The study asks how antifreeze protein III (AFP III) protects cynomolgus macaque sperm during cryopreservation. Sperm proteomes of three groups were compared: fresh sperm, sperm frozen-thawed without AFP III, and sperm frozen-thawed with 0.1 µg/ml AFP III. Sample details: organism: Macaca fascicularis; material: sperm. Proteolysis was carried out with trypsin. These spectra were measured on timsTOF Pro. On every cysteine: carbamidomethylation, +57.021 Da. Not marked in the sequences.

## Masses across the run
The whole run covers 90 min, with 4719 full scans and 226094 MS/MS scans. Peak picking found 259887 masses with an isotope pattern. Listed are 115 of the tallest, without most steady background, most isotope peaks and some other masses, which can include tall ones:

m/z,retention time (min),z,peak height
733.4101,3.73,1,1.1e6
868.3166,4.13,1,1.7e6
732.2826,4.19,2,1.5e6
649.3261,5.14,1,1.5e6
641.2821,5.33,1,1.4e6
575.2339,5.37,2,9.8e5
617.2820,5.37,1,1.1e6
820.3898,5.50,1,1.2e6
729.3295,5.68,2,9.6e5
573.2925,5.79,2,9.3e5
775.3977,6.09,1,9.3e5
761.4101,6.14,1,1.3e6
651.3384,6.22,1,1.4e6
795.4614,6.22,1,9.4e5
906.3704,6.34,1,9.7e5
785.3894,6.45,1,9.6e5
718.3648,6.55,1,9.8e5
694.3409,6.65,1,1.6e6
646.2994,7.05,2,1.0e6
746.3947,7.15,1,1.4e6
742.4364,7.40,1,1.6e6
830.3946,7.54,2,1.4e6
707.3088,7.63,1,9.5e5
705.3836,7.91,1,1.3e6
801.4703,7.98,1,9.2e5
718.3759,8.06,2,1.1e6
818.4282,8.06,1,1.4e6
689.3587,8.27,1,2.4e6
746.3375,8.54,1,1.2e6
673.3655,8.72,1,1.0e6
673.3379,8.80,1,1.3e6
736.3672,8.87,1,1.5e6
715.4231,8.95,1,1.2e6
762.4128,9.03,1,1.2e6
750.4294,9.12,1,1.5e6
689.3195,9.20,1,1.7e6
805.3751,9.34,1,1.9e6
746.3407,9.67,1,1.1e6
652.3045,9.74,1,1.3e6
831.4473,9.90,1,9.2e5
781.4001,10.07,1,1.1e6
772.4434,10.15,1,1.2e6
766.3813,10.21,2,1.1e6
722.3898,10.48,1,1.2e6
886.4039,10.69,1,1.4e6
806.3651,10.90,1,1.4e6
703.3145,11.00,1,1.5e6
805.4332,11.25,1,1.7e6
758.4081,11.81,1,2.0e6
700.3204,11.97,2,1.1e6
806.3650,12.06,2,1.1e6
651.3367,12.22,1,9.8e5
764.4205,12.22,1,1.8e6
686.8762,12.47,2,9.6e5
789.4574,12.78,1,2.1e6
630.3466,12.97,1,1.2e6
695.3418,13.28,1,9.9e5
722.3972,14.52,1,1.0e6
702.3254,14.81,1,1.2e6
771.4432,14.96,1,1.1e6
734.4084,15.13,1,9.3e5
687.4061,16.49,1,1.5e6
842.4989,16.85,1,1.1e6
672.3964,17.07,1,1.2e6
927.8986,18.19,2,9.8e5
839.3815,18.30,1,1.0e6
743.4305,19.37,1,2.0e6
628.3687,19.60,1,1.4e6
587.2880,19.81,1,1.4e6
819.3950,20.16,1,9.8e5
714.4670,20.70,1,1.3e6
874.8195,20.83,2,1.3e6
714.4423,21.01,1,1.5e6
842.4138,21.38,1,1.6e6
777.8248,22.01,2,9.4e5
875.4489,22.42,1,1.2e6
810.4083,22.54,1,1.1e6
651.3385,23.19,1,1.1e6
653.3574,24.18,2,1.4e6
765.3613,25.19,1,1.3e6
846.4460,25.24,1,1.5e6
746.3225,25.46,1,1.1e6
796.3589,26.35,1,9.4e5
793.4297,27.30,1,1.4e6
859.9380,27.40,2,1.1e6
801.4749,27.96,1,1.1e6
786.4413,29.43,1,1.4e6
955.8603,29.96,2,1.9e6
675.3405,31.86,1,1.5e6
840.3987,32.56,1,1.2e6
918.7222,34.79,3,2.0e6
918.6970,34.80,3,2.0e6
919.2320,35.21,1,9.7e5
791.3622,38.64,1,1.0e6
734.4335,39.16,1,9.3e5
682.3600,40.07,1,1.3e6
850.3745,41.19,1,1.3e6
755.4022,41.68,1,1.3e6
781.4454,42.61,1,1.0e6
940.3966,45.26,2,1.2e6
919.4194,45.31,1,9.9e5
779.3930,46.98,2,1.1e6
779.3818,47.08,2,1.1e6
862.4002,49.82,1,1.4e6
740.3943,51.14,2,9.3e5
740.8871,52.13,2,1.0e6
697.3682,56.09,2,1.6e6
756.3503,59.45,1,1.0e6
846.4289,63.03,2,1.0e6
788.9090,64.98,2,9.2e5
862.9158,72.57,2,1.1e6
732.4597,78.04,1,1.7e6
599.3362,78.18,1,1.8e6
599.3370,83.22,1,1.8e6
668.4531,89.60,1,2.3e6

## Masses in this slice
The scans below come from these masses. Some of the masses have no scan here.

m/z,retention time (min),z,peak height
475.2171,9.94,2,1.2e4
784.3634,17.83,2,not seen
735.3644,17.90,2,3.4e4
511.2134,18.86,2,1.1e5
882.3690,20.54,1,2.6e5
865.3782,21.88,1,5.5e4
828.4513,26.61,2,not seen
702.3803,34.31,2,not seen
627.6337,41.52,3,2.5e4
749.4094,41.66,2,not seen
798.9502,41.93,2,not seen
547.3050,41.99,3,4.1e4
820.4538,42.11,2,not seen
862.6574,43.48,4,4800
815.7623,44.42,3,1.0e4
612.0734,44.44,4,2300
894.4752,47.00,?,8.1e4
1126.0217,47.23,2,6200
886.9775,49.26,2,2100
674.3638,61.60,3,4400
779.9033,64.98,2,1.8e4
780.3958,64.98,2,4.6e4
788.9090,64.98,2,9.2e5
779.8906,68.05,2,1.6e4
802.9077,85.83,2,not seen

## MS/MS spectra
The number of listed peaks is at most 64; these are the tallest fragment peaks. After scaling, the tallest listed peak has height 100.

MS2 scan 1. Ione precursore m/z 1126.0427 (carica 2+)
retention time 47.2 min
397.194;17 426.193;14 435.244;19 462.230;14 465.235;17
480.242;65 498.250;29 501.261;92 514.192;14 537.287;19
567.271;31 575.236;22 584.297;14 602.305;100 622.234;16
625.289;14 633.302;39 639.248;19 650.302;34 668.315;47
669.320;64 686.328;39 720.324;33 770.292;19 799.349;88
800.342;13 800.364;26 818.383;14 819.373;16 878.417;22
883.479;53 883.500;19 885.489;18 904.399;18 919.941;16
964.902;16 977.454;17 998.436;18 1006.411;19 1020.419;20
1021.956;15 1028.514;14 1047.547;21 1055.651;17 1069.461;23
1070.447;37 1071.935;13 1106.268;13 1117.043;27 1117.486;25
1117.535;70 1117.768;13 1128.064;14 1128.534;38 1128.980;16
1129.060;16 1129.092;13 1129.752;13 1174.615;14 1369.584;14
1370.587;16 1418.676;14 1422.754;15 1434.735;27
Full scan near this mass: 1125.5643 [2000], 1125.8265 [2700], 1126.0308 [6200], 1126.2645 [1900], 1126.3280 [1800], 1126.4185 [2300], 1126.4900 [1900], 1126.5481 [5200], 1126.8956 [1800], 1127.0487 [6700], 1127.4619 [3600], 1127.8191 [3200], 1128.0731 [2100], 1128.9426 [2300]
Peptide: (pyro)-ELATTSTMPYQYPALTPEQK, probability 0.40
Assigned peaks: b5-18 (480.242) | b5 (498.250) | y4 (501.261) | b6-18 (567.271) | y5-18 (584.297) | y5 (602.305) | b7-18 (668.315) | b7 (686.328) | int(PYQYPA) (720.324) | b8-18 (799.349) | y8 (883.479) | precursor-18^2+ (1117.043) | precursor-17^2+ (1117.535)

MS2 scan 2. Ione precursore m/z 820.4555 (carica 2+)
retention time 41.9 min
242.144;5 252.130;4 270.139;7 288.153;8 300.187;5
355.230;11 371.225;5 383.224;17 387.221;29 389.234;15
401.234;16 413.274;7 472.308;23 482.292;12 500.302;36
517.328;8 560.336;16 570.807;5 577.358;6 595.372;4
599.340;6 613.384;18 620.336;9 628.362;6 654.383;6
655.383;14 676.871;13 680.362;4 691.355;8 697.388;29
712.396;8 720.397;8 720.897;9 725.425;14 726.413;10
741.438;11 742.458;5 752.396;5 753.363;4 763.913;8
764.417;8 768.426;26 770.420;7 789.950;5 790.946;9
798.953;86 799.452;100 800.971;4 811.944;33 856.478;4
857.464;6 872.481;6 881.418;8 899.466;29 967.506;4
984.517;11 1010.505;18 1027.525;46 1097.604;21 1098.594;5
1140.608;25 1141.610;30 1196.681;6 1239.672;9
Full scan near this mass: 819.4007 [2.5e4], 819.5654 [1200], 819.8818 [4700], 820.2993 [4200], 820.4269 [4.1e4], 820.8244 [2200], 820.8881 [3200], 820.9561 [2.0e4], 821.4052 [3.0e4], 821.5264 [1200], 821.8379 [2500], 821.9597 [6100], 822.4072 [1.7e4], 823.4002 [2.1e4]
Peptide: LSSLVIQMAHK(carb)EIK, probability 0.90
Assigned peaks: b3-18 (270.139) | b3 (288.153) | int(SLV) (300.187) | y3-18 (371.225) | b4-18 (383.224) | int(SSLV) (387.221) | y3 (389.234) | b4 (401.234) | int(SLVI) (413.274) | a5 (472.308) | b5-18 (482.292) | b5 (500.302) | y4 (560.336) | y9^2+ (570.807) | b6-18 (595.372) | b6 (613.384) | y10^2+ (620.336) | y5-17 (680.362) | y5 (697.388) | y12^2+ (720.397) | y12^2+ 13C (720.897) | b7 (741.438) | y13^2+ (763.913) | y13^2+ 13C (764.417) | y6 (768.426) | precursor-17^2+ (811.944) | b8 (872.481) | y7 (899.466) | y8-17 (1010.505) | y8 (1027.525) | y9 (1140.608) | y9 13C (1141.610) | y10 (1239.672)

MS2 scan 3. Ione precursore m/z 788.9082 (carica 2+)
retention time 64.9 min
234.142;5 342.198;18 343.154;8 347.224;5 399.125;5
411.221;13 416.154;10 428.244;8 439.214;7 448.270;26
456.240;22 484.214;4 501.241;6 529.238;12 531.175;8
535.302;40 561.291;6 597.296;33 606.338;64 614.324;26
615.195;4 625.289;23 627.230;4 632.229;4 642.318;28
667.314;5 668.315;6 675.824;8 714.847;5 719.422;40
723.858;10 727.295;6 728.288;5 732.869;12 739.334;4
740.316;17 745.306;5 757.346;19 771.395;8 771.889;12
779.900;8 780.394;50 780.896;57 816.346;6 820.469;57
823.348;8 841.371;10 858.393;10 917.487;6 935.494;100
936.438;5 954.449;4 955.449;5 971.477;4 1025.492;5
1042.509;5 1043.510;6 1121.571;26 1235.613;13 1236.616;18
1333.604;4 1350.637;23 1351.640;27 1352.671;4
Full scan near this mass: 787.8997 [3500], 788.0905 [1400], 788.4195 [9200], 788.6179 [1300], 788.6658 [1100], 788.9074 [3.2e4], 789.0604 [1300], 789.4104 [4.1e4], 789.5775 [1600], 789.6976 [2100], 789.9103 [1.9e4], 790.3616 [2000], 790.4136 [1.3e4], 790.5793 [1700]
Peptide: LLDNWDTLASTLSK, probability 0.99
Assigned peaks: y2 (234.142) | b3 (342.198) | y3 (347.224) | int(DNW) (416.154) | a4 (428.244) | b4-17 (439.214) | y4 (448.270) | b4 (456.240) | int(LDNW) (529.238) | int(DNWD) (531.175) | y5 (535.302) | y10^2+ (561.291) | y6 (606.338) | a5 (614.324) | b5-17 (625.289) | b5 (642.318) | y12-17^2+ (667.314) | y12^2+ (675.824) | y7 (719.422) | y13-17^2+ (723.858) | b6-18 (739.334) | b6-17 (740.316) | b6 (757.346) | precursor-18^2+ (779.900) | precursor-17^2+ (780.394) | precursor-17^2+ 13C (780.896) | y8 (820.469) | b7-17 (841.371) | b7 (858.393) | y9-18 (917.487) | y9 (935.494) | b8-17 (954.449) | b8-17 13C (955.449) | b8 (971.477) | b9-17 (1025.492) | b9 (1042.509) | b9 13C (1043.510) | y10 (1121.571) | y11 (1235.613) | y11 13C (1236.616) | y12-17 (1333.604) | y12 (1350.637) | y12 13C (1351.640)

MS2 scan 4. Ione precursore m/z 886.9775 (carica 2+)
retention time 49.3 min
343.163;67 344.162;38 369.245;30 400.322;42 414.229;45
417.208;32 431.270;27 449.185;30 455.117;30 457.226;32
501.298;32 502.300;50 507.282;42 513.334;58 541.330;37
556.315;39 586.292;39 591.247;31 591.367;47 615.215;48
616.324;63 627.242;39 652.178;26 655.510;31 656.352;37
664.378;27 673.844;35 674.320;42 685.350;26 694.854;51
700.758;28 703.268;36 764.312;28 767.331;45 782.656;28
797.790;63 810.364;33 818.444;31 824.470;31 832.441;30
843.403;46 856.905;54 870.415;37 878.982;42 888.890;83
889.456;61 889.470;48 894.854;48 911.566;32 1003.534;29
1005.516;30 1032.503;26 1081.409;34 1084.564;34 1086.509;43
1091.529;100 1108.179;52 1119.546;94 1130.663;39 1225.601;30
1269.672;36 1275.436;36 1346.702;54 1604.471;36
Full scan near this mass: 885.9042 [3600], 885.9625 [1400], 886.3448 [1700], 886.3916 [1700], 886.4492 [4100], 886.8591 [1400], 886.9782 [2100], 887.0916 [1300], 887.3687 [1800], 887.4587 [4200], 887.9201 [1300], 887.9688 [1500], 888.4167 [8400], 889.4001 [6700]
Peptide: no confident match

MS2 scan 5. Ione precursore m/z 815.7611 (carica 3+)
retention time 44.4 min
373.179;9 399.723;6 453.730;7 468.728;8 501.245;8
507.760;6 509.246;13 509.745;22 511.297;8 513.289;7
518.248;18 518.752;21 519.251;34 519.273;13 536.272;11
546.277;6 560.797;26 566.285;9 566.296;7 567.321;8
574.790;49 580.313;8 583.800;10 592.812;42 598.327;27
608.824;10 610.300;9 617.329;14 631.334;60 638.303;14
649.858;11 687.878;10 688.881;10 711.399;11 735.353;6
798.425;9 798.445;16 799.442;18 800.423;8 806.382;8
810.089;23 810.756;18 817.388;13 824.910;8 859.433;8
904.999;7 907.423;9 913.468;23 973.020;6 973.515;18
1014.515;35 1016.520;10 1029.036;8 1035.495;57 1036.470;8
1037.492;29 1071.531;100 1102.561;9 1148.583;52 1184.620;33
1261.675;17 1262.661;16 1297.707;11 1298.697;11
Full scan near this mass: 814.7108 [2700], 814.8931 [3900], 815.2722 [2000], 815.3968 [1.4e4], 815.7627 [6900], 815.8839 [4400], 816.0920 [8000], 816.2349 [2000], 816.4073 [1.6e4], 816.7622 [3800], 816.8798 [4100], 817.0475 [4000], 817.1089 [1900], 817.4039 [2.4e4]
Peptide: GLAMQHPATQILIGTDSISNLHK, probability 0.99
Assigned peaks: y7^2+ (399.723) | b5 (501.245) | y9^2+ (507.760) | b10-18^2+ (509.246) | b10-17^2+ (509.745) | y4 (511.297) | b10^2+ (518.248) | b10^2+ 13C (518.752) | y10^2+ (536.272) | b11-17^2+ (566.285) | b11^2+ (574.790) | y5-18 (580.313) | y11-18^2+ (583.800) | y11^2+ (592.812) | y5 (598.327) | b12^2+ (631.334) | b6 (638.303) | b13^2+ (687.878) | y6 (711.399) | b7 (735.353) | y7 (798.445) | b8 (806.382) | precursor-17^3+ (810.089) | b17-17^2+ (859.433) | y8 (913.468) | y18^2+ (973.020) | y9 (1014.515) | b20-17^2+ (1016.520) | b10 (1035.495) | y10 (1071.531) | y20^2+ (1102.561) | b11 (1148.583) | y11 (1184.620) | b12 (1261.675) | y12 (1297.707)

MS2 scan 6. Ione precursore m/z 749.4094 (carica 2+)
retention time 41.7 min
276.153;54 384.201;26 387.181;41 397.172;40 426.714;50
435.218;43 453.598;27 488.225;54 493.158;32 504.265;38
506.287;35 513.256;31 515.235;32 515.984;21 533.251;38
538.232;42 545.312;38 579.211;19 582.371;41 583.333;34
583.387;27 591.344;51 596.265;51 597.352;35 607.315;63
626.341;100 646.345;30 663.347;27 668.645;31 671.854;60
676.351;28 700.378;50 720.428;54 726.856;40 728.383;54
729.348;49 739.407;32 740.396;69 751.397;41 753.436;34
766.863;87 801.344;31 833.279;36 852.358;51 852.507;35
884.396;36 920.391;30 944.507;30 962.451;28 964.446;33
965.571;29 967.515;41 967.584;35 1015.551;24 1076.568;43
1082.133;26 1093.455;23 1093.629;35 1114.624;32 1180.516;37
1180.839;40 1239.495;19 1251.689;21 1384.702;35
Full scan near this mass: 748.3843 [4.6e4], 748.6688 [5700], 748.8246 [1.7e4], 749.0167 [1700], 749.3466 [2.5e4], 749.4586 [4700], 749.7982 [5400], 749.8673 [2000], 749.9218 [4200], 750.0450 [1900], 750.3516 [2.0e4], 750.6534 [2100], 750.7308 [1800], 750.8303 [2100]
Peptide: VFHELILLQEEK, probability 0.99
Assigned peaks: y2 (276.153) | b3 (384.201) | y3-18 (387.181) | y4-18 (515.235) | y4 (533.251) | y10^2+ (626.341) | y5 (646.345) | b11^2+ (676.351) | b6 (739.407) | precursor-18^2+ (740.396) | b7 (852.507) | b8 (965.571) | y8-18 (967.584) | b9 (1093.629) | y9 (1114.624) | y10 (1251.689)

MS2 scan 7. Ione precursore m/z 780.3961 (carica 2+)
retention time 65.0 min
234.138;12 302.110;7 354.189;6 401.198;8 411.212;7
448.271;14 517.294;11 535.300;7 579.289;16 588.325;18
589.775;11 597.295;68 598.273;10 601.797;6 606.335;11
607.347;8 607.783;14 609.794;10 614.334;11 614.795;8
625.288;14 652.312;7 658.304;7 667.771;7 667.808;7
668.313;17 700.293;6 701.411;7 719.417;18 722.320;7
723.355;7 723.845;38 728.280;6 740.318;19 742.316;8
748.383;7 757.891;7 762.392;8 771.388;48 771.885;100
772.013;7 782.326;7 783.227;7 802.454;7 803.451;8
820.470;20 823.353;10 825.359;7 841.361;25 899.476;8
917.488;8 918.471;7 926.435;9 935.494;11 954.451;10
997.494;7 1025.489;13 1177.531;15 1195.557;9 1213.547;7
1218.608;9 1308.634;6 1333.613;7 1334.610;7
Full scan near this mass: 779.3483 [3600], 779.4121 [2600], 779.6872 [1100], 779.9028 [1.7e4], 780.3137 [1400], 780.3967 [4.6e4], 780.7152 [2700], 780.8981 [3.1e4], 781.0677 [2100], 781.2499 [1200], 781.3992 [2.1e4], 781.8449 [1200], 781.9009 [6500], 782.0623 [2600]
Relative to scan 3, this peptide measures about 17.02 Da lighter. Recurring here: that scan's y2, y4, y5, y6, y7, y8 and y9. Moved by the same mass: scan 3's b5 to 625.288, b6 to 740.318, b7 to 841.361, b8 to 954.451, b9 to 1025.489.
Peptide: LLDN(-nh3)WDTLASTLSK, probability 0.70
Assigned peaks: y2 (234.138) | int(WD) (302.110) | int(DTLA) (401.198) | y4 (448.271) | y5-18 (517.294) | y5 (535.300) | y6-18 (588.325) | a5 (597.295) | y6 (606.335) | y11^2+ (609.794) | b5 (625.288) | y12-18^2+ (658.304) | y7-18 (701.411) | y7 (719.417) | b6-18 (722.320) | y13^2+ (723.845) | b6 (740.318) | precursor-18^2+ (771.388) | precursor-17^2+ (771.885) | y8-18 (802.454) | y8-17 (803.451) | y8 (820.470) | b7-18 (823.353) | b7 (841.361) | y9-18 (917.488) | y9-17 (918.471) | y9 (935.494) | b8 (954.451) | a9 (997.494) | b9 (1025.489) | b11-18 (1195.557) | b11 (1213.547) | y11 (1218.608) | b12-18 (1308.634) | y12 (1333.613) | y12 13C (1334.610)

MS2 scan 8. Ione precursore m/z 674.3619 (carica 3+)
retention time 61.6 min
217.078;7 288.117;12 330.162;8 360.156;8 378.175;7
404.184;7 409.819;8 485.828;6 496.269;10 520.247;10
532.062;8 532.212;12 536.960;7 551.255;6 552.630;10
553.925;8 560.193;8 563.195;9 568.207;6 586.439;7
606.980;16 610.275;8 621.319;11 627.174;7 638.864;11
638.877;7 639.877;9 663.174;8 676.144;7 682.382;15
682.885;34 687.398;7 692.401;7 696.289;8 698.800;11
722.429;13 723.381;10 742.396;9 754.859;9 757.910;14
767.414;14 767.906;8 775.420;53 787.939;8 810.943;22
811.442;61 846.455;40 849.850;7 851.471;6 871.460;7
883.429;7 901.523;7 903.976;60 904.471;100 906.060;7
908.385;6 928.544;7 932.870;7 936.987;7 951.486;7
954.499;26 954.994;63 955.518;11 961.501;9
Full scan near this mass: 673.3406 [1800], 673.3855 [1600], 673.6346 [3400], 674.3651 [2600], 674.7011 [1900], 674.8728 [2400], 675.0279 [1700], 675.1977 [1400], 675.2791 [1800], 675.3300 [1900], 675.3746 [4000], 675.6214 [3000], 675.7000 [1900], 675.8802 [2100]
Peptide: LTDAAWSPIRPAVFFTTK, probability 0.90
Assigned peaks: int(TDA) (288.117) | b3 (330.162) | y4 (496.269) | y11^2+ (638.877) | y12^2+ (682.382) | y6 (742.396) | y13^2+ (775.420) | y14^2+ (810.943) | y15^2+ (846.455) | y16^2+ (903.976) | y16^2+ 13C (904.471) | y17^2+ (954.499)

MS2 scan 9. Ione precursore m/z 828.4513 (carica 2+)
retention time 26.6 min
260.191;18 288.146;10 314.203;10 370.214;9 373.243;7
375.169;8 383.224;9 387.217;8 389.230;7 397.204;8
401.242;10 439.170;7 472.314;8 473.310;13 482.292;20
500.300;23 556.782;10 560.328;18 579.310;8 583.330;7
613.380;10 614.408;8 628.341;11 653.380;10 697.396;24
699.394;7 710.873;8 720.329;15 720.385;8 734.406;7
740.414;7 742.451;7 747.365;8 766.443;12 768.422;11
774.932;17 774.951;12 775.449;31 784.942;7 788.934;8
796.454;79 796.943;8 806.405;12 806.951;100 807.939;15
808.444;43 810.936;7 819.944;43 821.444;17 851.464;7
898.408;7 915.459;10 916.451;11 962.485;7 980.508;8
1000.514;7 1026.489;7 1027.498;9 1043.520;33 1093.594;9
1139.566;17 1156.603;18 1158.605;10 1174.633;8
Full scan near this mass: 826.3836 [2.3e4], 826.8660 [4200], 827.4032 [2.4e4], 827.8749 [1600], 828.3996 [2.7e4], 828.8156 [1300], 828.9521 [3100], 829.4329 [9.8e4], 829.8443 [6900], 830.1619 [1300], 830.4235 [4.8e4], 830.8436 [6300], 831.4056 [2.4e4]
Peptide: LSSLVIQM(ox)AHK(carb)EIK, probability 0.40
Assigned peaks: y2 (260.191) | a4 (373.243) | b4-18 (383.224) | y3 (389.230) | b4 (401.242) | b5-18 (482.292) | b5 (500.300) | y4 (560.328) | b6 (613.380) | y10^2+ (628.341) | y5 (697.396) | y6 (768.422) | precursor-64^2+ (796.454) | precursor-17^2+ (819.944) | y7-64 (851.464) | y7 (915.459) | y8-17 (1026.489) | y8-17 13C (1027.498) | y8 (1043.520) | y9-17 (1139.566) | y9 (1156.603)

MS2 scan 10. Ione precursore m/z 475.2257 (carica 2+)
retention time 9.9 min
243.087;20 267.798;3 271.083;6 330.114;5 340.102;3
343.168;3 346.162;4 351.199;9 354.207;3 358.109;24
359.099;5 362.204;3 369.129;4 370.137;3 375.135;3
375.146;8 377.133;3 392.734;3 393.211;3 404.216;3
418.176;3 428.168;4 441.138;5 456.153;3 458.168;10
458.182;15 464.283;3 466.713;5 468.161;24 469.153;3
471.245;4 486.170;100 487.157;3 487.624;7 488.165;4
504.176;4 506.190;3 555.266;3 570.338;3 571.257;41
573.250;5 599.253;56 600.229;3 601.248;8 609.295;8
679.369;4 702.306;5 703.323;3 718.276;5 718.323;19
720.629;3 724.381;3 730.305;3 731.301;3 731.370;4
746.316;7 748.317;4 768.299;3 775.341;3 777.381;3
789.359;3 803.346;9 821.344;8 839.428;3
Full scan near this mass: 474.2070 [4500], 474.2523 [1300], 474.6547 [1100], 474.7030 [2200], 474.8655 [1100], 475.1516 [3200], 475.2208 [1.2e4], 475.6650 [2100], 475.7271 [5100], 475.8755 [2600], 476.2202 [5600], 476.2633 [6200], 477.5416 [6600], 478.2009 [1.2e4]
Peptide: not identified

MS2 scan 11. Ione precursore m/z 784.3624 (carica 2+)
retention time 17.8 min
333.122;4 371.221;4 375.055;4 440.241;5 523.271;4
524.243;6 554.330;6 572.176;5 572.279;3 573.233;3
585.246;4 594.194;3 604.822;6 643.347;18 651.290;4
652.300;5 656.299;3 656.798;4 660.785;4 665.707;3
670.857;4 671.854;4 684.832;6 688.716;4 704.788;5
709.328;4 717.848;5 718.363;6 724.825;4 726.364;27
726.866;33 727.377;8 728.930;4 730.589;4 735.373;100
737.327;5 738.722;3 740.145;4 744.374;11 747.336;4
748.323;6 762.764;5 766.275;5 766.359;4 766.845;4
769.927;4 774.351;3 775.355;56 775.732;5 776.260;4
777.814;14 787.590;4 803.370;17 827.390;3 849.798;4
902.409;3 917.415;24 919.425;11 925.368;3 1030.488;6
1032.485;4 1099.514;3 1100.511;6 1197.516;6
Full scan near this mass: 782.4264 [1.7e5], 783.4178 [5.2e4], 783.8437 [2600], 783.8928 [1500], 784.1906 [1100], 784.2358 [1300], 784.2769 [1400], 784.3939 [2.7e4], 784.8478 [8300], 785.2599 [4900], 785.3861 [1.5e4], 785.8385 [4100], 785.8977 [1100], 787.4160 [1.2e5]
Peptide: EKLS(ph)INCPSQGVR, probability 0.90
Assigned peaks: b3 (371.221) | b4-98 (440.241) | y6 (643.347) | y12-98^2+ (670.857) | precursor-98^2+ (735.373) | b6-18 (747.336) | b6-17 (748.323) | precursor-18^2+ (775.355) | y7 (803.370) | b7-98 (827.390) | y8 (917.415) | b7 (925.368) | y9 (1030.488) | y10-98 (1099.514) | y10 (1197.516)

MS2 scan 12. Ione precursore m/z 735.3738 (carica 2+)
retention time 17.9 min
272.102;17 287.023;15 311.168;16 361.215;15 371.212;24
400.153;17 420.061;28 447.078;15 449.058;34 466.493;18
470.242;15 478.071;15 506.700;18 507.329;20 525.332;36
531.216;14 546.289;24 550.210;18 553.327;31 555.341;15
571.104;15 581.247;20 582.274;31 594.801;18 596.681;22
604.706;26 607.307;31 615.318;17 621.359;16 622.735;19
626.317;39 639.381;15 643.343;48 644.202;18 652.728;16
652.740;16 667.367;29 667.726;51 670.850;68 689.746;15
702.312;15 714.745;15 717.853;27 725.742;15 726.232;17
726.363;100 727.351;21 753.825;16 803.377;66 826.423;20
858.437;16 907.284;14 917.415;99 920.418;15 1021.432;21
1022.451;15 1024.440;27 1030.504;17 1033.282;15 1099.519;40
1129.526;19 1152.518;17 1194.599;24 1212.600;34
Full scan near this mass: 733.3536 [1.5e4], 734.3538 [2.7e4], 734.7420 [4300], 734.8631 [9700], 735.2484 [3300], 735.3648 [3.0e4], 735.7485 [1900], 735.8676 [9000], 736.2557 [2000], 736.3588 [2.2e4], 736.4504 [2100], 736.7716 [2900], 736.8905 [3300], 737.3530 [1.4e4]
Relative to scan 11, this peptide measures about 97.98 Da lighter. Recurring here: that scan's y6, y7, y8 and y9. Moved by the same mass: scan 11's y10 to 1099.519.
Peptide: EKLS(-h2o)INCPSQGVR, probability 0.90
Assigned peaks: a5 (525.332) | y5 (546.289) | b5 (553.327) | y6-17 (626.317) | y6 (643.343) | b6 (667.367) | y12^2+ (670.850) | precursor-18^2+ (726.363) | y7 (803.377) | y8 (917.415) | y9 (1030.504) | y10 (1099.519) | y11-18 (1194.599) | y11 (1212.600)

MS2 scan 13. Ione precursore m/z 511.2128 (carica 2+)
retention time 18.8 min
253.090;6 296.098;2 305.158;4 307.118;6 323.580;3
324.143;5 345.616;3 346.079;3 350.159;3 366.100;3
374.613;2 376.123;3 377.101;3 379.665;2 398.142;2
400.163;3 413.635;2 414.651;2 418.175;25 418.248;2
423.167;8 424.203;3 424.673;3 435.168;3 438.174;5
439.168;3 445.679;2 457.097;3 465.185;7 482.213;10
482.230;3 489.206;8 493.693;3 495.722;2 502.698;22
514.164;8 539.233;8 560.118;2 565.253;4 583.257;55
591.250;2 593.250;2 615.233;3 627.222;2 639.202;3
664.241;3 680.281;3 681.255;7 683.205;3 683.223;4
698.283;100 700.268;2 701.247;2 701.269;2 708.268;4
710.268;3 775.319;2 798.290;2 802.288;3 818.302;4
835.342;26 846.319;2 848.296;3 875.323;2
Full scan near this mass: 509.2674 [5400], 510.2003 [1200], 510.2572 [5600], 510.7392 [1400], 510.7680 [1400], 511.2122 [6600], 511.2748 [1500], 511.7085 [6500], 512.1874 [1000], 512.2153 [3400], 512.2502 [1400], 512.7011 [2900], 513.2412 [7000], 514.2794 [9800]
Peptide: WHDTCFR, probability 0.95
Assigned peaks: int(HD) (253.090) | y2-17 (305.158) | b2 (324.143) | y6^2+ (418.175) | b3 (439.168) | y3-17 (465.185) | y3 (482.213) | precursor-17^2+ (502.698) | int(HDTC) (514.164) | y4-18 (565.253) | y4 (583.257) | y5-18 (680.281) | y5-17 (681.255) | y5 (698.283) | y6 (835.342)

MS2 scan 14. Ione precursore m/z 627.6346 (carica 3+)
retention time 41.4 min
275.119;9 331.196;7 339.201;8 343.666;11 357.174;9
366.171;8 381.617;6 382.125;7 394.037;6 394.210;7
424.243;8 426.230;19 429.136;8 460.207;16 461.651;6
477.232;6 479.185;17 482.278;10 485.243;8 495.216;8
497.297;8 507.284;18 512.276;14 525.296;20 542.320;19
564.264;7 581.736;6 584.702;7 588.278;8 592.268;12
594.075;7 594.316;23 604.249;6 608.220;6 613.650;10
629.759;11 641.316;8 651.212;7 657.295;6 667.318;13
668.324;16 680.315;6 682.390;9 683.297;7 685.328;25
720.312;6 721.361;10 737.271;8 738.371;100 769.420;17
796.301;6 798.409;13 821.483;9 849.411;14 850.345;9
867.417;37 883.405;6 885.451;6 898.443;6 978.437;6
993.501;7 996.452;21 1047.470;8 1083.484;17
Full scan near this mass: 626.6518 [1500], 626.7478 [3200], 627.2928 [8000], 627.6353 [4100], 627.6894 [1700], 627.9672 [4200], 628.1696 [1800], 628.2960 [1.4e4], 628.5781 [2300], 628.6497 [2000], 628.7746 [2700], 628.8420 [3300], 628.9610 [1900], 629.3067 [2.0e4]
Peptide: PQLSVCLSEEPEDHIK, probability 0.99
Assigned peaks: b3 (339.201) | int(DHI) (366.171) | b4 (426.230) | int(PEDH) (479.185) | int(EDHI) (495.216) | b5-18 (507.284) | y4 (512.276) | b5 (525.296) | int(PEDHI) (592.268) | y5 (641.316) | b6-18 (667.318) | b6 (685.328) | y6 (738.371) | b7 (798.409) | y7-18 (849.411) | y7 (867.417) | y15-18^2+ (883.405) | b8 (885.451) | y8-18 (978.437) | y8 (996.452) | y9 (1083.484)

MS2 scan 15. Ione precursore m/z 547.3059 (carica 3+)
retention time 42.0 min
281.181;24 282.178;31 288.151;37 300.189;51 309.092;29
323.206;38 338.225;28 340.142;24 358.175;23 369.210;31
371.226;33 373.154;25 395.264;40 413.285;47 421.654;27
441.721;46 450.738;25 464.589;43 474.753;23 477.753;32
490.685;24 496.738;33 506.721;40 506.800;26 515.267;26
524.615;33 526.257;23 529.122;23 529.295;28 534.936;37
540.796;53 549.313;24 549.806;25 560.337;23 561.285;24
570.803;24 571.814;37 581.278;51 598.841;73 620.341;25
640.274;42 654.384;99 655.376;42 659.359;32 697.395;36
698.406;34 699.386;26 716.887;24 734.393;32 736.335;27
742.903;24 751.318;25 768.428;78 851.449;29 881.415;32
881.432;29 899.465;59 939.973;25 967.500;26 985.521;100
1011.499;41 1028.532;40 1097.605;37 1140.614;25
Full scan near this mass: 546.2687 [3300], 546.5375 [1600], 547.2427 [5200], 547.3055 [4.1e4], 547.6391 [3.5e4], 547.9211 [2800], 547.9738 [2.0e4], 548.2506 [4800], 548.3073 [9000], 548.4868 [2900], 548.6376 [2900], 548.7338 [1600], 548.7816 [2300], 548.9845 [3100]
Same neutral mass as scan 2, in a different charge state and at about the same time. Recurring here: that scan's b3, y4, y5, y6, y7, y9, y9^2+ and y10^2+.
Peptide: LSSLVIQMAHK(carb)EIK, probability 0.75; LSSLVIQMAHKEIK(carb), probability 0.10
The peaks do not settle the modification site.
Assigned peaks, assuming the first: b3 (288.151) | y3-18 (371.226) | y7-17^2+ (441.721) | b10^2+ (540.796) | y4 (560.337) | y9^2+ (570.803) | y10^2+ (620.341) | y5 (697.395) | y6 (768.428) | y7 (899.465) | y9 (1140.614)

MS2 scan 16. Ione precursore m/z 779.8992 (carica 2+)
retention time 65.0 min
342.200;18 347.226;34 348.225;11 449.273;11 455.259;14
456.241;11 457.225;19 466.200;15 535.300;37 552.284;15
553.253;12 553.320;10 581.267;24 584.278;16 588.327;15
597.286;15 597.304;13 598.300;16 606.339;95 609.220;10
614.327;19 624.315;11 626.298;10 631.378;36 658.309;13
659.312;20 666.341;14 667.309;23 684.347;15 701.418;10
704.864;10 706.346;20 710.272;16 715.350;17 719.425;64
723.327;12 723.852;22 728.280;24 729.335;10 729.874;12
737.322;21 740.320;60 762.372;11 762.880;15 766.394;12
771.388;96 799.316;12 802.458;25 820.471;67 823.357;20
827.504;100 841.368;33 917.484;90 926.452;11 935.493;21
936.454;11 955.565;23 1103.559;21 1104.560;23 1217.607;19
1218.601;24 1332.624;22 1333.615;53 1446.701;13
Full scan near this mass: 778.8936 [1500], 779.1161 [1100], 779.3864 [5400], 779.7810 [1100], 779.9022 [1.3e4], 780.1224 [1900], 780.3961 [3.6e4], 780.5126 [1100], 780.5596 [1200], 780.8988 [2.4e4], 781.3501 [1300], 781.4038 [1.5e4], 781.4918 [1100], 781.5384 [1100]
Relative to scan 3, this peptide measures about 18.02 Da lighter. Shared peaks include scan 3's b3, b4, y3, y5, y6, y7 and y8. Shifted by that mass, divided by the ion's charge: that scan's y9 to 917.484, y10 to 1103.559, y10^2+ to 552.284, y11 to 1217.607, y12 to 1332.624.
Peptide: LLDNWD(-h2o)TLASTLSK, probability 0.70; LLDNWDT(-h2o)LASTLSK, probability 0.15
The peaks do not settle the modification site.
Assigned peaks, assuming the first: b3 (342.200) | y3 (347.226) | b4 (456.241) | y5 (535.300) | y10^2+ (552.284) | y6-18 (588.327) | y6 (606.339) | b5-18 (624.315) | y12-17^2+ (658.309) | y7-18 (701.418) | y7 (719.425) | precursor-17^2+ (771.388) | y8-18 (802.458) | y8 (820.471) | b7-17 (823.357) | y9 (917.484) | y10 (1103.559) | y10 13C (1104.560) | y11 (1217.607) | y11 13C (1218.601) | y12 (1332.624)

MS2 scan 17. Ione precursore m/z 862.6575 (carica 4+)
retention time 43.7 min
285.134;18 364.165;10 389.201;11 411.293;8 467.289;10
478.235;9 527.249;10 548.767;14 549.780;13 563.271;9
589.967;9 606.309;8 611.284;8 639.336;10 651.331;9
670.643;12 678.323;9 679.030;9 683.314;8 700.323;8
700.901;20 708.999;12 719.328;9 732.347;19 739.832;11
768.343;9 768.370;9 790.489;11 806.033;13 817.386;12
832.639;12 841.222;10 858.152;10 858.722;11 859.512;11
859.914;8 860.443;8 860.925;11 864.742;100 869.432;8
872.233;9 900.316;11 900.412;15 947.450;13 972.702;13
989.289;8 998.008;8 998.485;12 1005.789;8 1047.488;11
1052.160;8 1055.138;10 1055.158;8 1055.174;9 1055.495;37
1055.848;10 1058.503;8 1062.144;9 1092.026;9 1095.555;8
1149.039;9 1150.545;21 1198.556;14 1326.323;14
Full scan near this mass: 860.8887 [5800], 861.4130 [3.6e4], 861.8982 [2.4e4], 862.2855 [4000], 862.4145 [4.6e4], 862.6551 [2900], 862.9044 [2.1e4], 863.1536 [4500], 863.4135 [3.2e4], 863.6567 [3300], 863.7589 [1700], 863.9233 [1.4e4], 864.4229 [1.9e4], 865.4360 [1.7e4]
Peptide: HFPEAGIHYVDSTTGDGKPLAEDYSGNISLEK, probability 0.60
Assigned peaks: b2 (285.134) | y10^2+ (563.271) | b19^3+ (670.643) | y14^2+ (768.370) | precursor-18^4+ (858.152) | y16^2+ (860.925) | y30^3+ (1055.174) | y22^2+ (1149.039) | y23^2+ (1198.556)

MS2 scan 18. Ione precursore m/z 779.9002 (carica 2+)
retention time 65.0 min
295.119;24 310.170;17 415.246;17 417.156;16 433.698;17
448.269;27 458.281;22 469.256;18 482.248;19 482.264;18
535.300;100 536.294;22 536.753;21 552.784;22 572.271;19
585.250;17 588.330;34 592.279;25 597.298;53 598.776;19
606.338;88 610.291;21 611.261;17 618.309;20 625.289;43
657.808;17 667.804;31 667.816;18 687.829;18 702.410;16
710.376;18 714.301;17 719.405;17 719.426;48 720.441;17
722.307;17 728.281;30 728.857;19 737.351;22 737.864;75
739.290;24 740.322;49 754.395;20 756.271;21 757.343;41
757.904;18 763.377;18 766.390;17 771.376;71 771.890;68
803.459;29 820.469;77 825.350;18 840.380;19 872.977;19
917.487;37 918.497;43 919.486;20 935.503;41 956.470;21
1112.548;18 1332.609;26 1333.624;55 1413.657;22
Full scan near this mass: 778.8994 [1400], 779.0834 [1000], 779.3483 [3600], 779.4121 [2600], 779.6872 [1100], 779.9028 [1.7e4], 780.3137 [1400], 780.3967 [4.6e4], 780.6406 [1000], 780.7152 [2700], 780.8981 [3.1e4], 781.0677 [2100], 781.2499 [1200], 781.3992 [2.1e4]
Peptide: none found

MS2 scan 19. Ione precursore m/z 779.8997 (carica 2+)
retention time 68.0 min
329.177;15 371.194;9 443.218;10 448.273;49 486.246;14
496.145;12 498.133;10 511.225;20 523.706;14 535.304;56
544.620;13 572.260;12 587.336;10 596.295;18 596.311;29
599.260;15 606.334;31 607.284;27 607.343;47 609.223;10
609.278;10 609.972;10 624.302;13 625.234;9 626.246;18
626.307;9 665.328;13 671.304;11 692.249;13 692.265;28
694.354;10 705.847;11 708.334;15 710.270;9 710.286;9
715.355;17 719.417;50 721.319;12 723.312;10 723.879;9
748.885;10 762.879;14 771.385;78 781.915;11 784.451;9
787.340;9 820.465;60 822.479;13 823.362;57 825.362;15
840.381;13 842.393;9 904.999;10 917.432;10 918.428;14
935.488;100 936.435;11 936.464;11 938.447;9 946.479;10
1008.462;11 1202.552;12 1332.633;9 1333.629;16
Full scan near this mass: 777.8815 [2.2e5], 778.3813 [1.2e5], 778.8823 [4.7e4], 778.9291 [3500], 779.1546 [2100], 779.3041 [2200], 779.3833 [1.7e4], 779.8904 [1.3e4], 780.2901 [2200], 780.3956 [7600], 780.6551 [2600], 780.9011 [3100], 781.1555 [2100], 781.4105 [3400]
Against scan 3, this peptide measures about 18.02 Da lighter. The peaks in common include scan 3's y4, y5, y6, y7, y8 and y9. Shifted by that mass: that scan's b5 to 624.302, b7 to 840.381, y12 to 1332.633.
Peptide: LLD(-h2o)NWDTLASTLSK, probability 0.85
Assigned peaks: y4 (448.273) | int(LD(-h2o)NW) (511.225) | y5 (535.304) | a5 (596.311) | y6 (606.334) | b5-17 (607.284) | b5 (624.302) | y7 (719.417) | b6-18 (721.319) | precursor-17^2+ (771.385) | y8 (820.465) | b7-17 (823.362) | b7 (840.381) | y9 (935.488) | b8-17 (936.435) | y12 (1332.633)

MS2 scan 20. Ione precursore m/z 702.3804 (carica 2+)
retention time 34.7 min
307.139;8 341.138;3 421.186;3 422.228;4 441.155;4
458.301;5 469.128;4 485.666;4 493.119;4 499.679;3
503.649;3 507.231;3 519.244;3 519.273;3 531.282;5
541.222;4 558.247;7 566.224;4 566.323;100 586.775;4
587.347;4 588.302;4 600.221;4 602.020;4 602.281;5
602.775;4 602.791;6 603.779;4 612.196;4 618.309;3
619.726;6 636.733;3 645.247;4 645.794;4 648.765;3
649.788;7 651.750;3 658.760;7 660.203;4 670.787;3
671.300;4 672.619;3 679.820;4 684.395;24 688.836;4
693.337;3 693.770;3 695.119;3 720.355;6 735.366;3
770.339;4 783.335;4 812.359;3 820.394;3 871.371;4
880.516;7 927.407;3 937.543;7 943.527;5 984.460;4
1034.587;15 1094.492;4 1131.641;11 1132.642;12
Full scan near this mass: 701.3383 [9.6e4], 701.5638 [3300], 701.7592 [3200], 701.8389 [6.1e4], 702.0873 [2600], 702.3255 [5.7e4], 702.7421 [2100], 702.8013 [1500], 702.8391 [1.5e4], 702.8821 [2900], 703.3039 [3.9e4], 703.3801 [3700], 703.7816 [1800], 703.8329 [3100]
Peptide: GSQPPGPVPEGLIR, probability 0.99
Assigned peaks: y4 (458.301) | y11^2+ (566.323) | y5 (587.347) | y6 (684.395) | b8 (720.355) | y8 (880.516) | y9 (937.543) | y10 (1034.587) | y11 (1131.641) | y11 13C (1132.642)

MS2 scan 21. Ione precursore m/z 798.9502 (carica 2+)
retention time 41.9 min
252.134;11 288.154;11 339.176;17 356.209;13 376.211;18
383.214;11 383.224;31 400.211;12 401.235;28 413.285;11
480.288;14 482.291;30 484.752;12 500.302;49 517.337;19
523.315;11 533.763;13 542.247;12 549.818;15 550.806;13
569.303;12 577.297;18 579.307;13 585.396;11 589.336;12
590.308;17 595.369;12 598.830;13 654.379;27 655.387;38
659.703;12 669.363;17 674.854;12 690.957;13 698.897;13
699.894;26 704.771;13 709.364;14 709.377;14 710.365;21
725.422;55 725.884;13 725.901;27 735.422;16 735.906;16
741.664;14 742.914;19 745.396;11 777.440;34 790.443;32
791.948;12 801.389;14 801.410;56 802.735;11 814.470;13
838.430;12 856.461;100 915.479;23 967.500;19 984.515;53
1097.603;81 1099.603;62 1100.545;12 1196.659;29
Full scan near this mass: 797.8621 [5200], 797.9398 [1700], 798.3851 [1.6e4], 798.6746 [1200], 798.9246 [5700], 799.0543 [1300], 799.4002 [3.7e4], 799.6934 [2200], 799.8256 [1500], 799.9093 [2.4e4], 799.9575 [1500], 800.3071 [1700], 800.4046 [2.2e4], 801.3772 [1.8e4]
Against scan 2, this peptide measures about 43.01 Da lighter. The peaks in common include that scan's b3, b4 and b5. Moved by the same mass: that scan's y4 to 517.337, y5 to 654.379, y6 to 725.422, y7 to 856.461, y8 to 984.515.
Peptide: LSSLVIQMAHKEIK, probability 0.99
Assigned peaks: b3 (288.154) | b4-18 (383.224) | b4 (401.235) | b5-18 (482.291) | b5 (500.302) | y4 (517.337) | b6-18 (595.369) | y10^2+ (598.830) | y5 (654.379) | y11^2+ (655.387) | b12^2+ (669.363) | y12^2+ (698.897) | y6 (725.422) | b13^2+ (725.901) | precursor-17^2+ (790.443) | y7 (856.461) | y8-17 (967.500) | y8 (984.515) | y9 (1097.603) | y10 (1196.659)

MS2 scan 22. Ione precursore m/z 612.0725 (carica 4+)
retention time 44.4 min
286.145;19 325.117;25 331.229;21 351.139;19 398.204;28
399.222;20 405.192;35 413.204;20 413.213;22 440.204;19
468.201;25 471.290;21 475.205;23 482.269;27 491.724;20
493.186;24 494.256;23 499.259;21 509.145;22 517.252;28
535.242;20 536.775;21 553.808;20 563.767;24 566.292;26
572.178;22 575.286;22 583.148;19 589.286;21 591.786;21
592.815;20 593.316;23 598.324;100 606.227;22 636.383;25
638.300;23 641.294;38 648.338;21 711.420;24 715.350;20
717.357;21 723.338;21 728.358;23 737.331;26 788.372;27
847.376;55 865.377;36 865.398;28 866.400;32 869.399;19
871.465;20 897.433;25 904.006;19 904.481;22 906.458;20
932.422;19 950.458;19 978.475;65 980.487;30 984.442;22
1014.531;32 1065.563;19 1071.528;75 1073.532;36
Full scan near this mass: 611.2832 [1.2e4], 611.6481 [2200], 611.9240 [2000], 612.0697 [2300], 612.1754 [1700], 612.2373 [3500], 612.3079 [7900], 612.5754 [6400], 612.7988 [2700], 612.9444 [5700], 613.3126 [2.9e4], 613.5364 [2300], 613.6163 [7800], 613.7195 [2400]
The same neutral mass as scan 5, at another charge and at about the same time. The peaks in common include that scan's b6, y5, y9, y10 and y11^2+.
Peptide: GLAMQHPATQILIGTDSISNLHK, probability 0.90
Assigned peaks: int(AMQH) (468.201) | y9-17^2+ (499.259) | b11-17^2+ (566.292) | y11^2+ (592.815) | y11^2+ 13C (593.316) | y5 (598.324) | b6 (638.300) | y6 (711.420) | b7-18 (717.357) | b8-18 (788.372) | y17^2+ (904.481) | y9 (1014.531) | y10 (1071.528)

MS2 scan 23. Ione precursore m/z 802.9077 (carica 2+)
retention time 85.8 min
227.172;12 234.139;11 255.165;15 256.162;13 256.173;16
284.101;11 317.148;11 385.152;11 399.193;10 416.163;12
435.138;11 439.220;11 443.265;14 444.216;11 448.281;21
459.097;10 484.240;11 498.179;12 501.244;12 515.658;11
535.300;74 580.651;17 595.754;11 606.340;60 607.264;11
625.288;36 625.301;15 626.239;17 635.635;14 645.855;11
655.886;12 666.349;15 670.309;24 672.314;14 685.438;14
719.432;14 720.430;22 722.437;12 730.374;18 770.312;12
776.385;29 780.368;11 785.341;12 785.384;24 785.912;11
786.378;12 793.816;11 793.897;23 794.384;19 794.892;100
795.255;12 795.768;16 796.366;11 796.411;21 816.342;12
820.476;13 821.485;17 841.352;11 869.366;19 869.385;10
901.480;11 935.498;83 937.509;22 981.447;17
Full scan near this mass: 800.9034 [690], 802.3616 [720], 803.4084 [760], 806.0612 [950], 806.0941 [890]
Against scan 3, the neutral mass is about 28.00 Da heavier. Shared peaks include that scan's y2, y4, y5, y6, y7, y8 and y9. Moved by the same mass: scan 3's b4 to 484.240, b5 to 670.309, b6 to 785.341.
Peptide: (fo)-LLDNWDTLASTLSK, probability 0.80
Assigned peaks: a2 (227.172) | y2 (234.139) | b2 (255.165) | y4 (448.281) | b4 (484.240) | y5 (535.300) | y6 (606.340) | b5 (670.309) | y7 (719.432) | b6 (785.341) | precursor-18^2+ (793.897) | precursor-17^2+ (794.384) | y8 (820.476) | b7-17 (869.366) | y9 (935.498) | b8-18 (981.447)

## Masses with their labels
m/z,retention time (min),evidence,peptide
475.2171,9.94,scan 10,unknown
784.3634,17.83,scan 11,EKLS(ph)INCPSQGVR
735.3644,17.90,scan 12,EKLS(-h2o)INCPSQGVR
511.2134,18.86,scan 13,WHDTCFR
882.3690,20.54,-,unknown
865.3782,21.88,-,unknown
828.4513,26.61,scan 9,LSSLVIQM(ox)AHK(carb)EIK (only a guess)
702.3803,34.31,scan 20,GSQPPGPVPEGLIR
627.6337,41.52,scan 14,PQLSVCLSEEPEDHIK
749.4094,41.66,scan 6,VFHELILLQEEK
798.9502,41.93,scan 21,LSSLVIQMAHKEIK
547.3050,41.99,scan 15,LSSLVIQMAHK(carb)EIK (site uncertain)
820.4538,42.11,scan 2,LSSLVIQMAHK(carb)EIK
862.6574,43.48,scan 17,HFPEAGIHYVDSTTGDGKPLAEDYSGNISLEK (uncertain)
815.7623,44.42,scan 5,GLAMQHPATQILIGTDSISNLHK
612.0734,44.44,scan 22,GLAMQHPATQILIGTDSISNLHK
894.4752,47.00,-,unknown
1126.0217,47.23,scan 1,(pyro)-ELATTSTMPYQYPALTPEQK (only a guess)
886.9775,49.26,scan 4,unknown
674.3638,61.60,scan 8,LTDAAWSPIRPAVFFTTK
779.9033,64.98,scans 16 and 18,LLDNWD(-h2o)TLASTLSK (site uncertain)
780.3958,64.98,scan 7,LLDN(-nh3)WDTLASTLSK (uncertain)
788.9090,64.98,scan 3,LLDNWDTLASTLSK
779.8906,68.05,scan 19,LLD(-h2o)NWDTLASTLSK
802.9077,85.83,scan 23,(fo)-LLDNWDTLASTLSK (uncertain)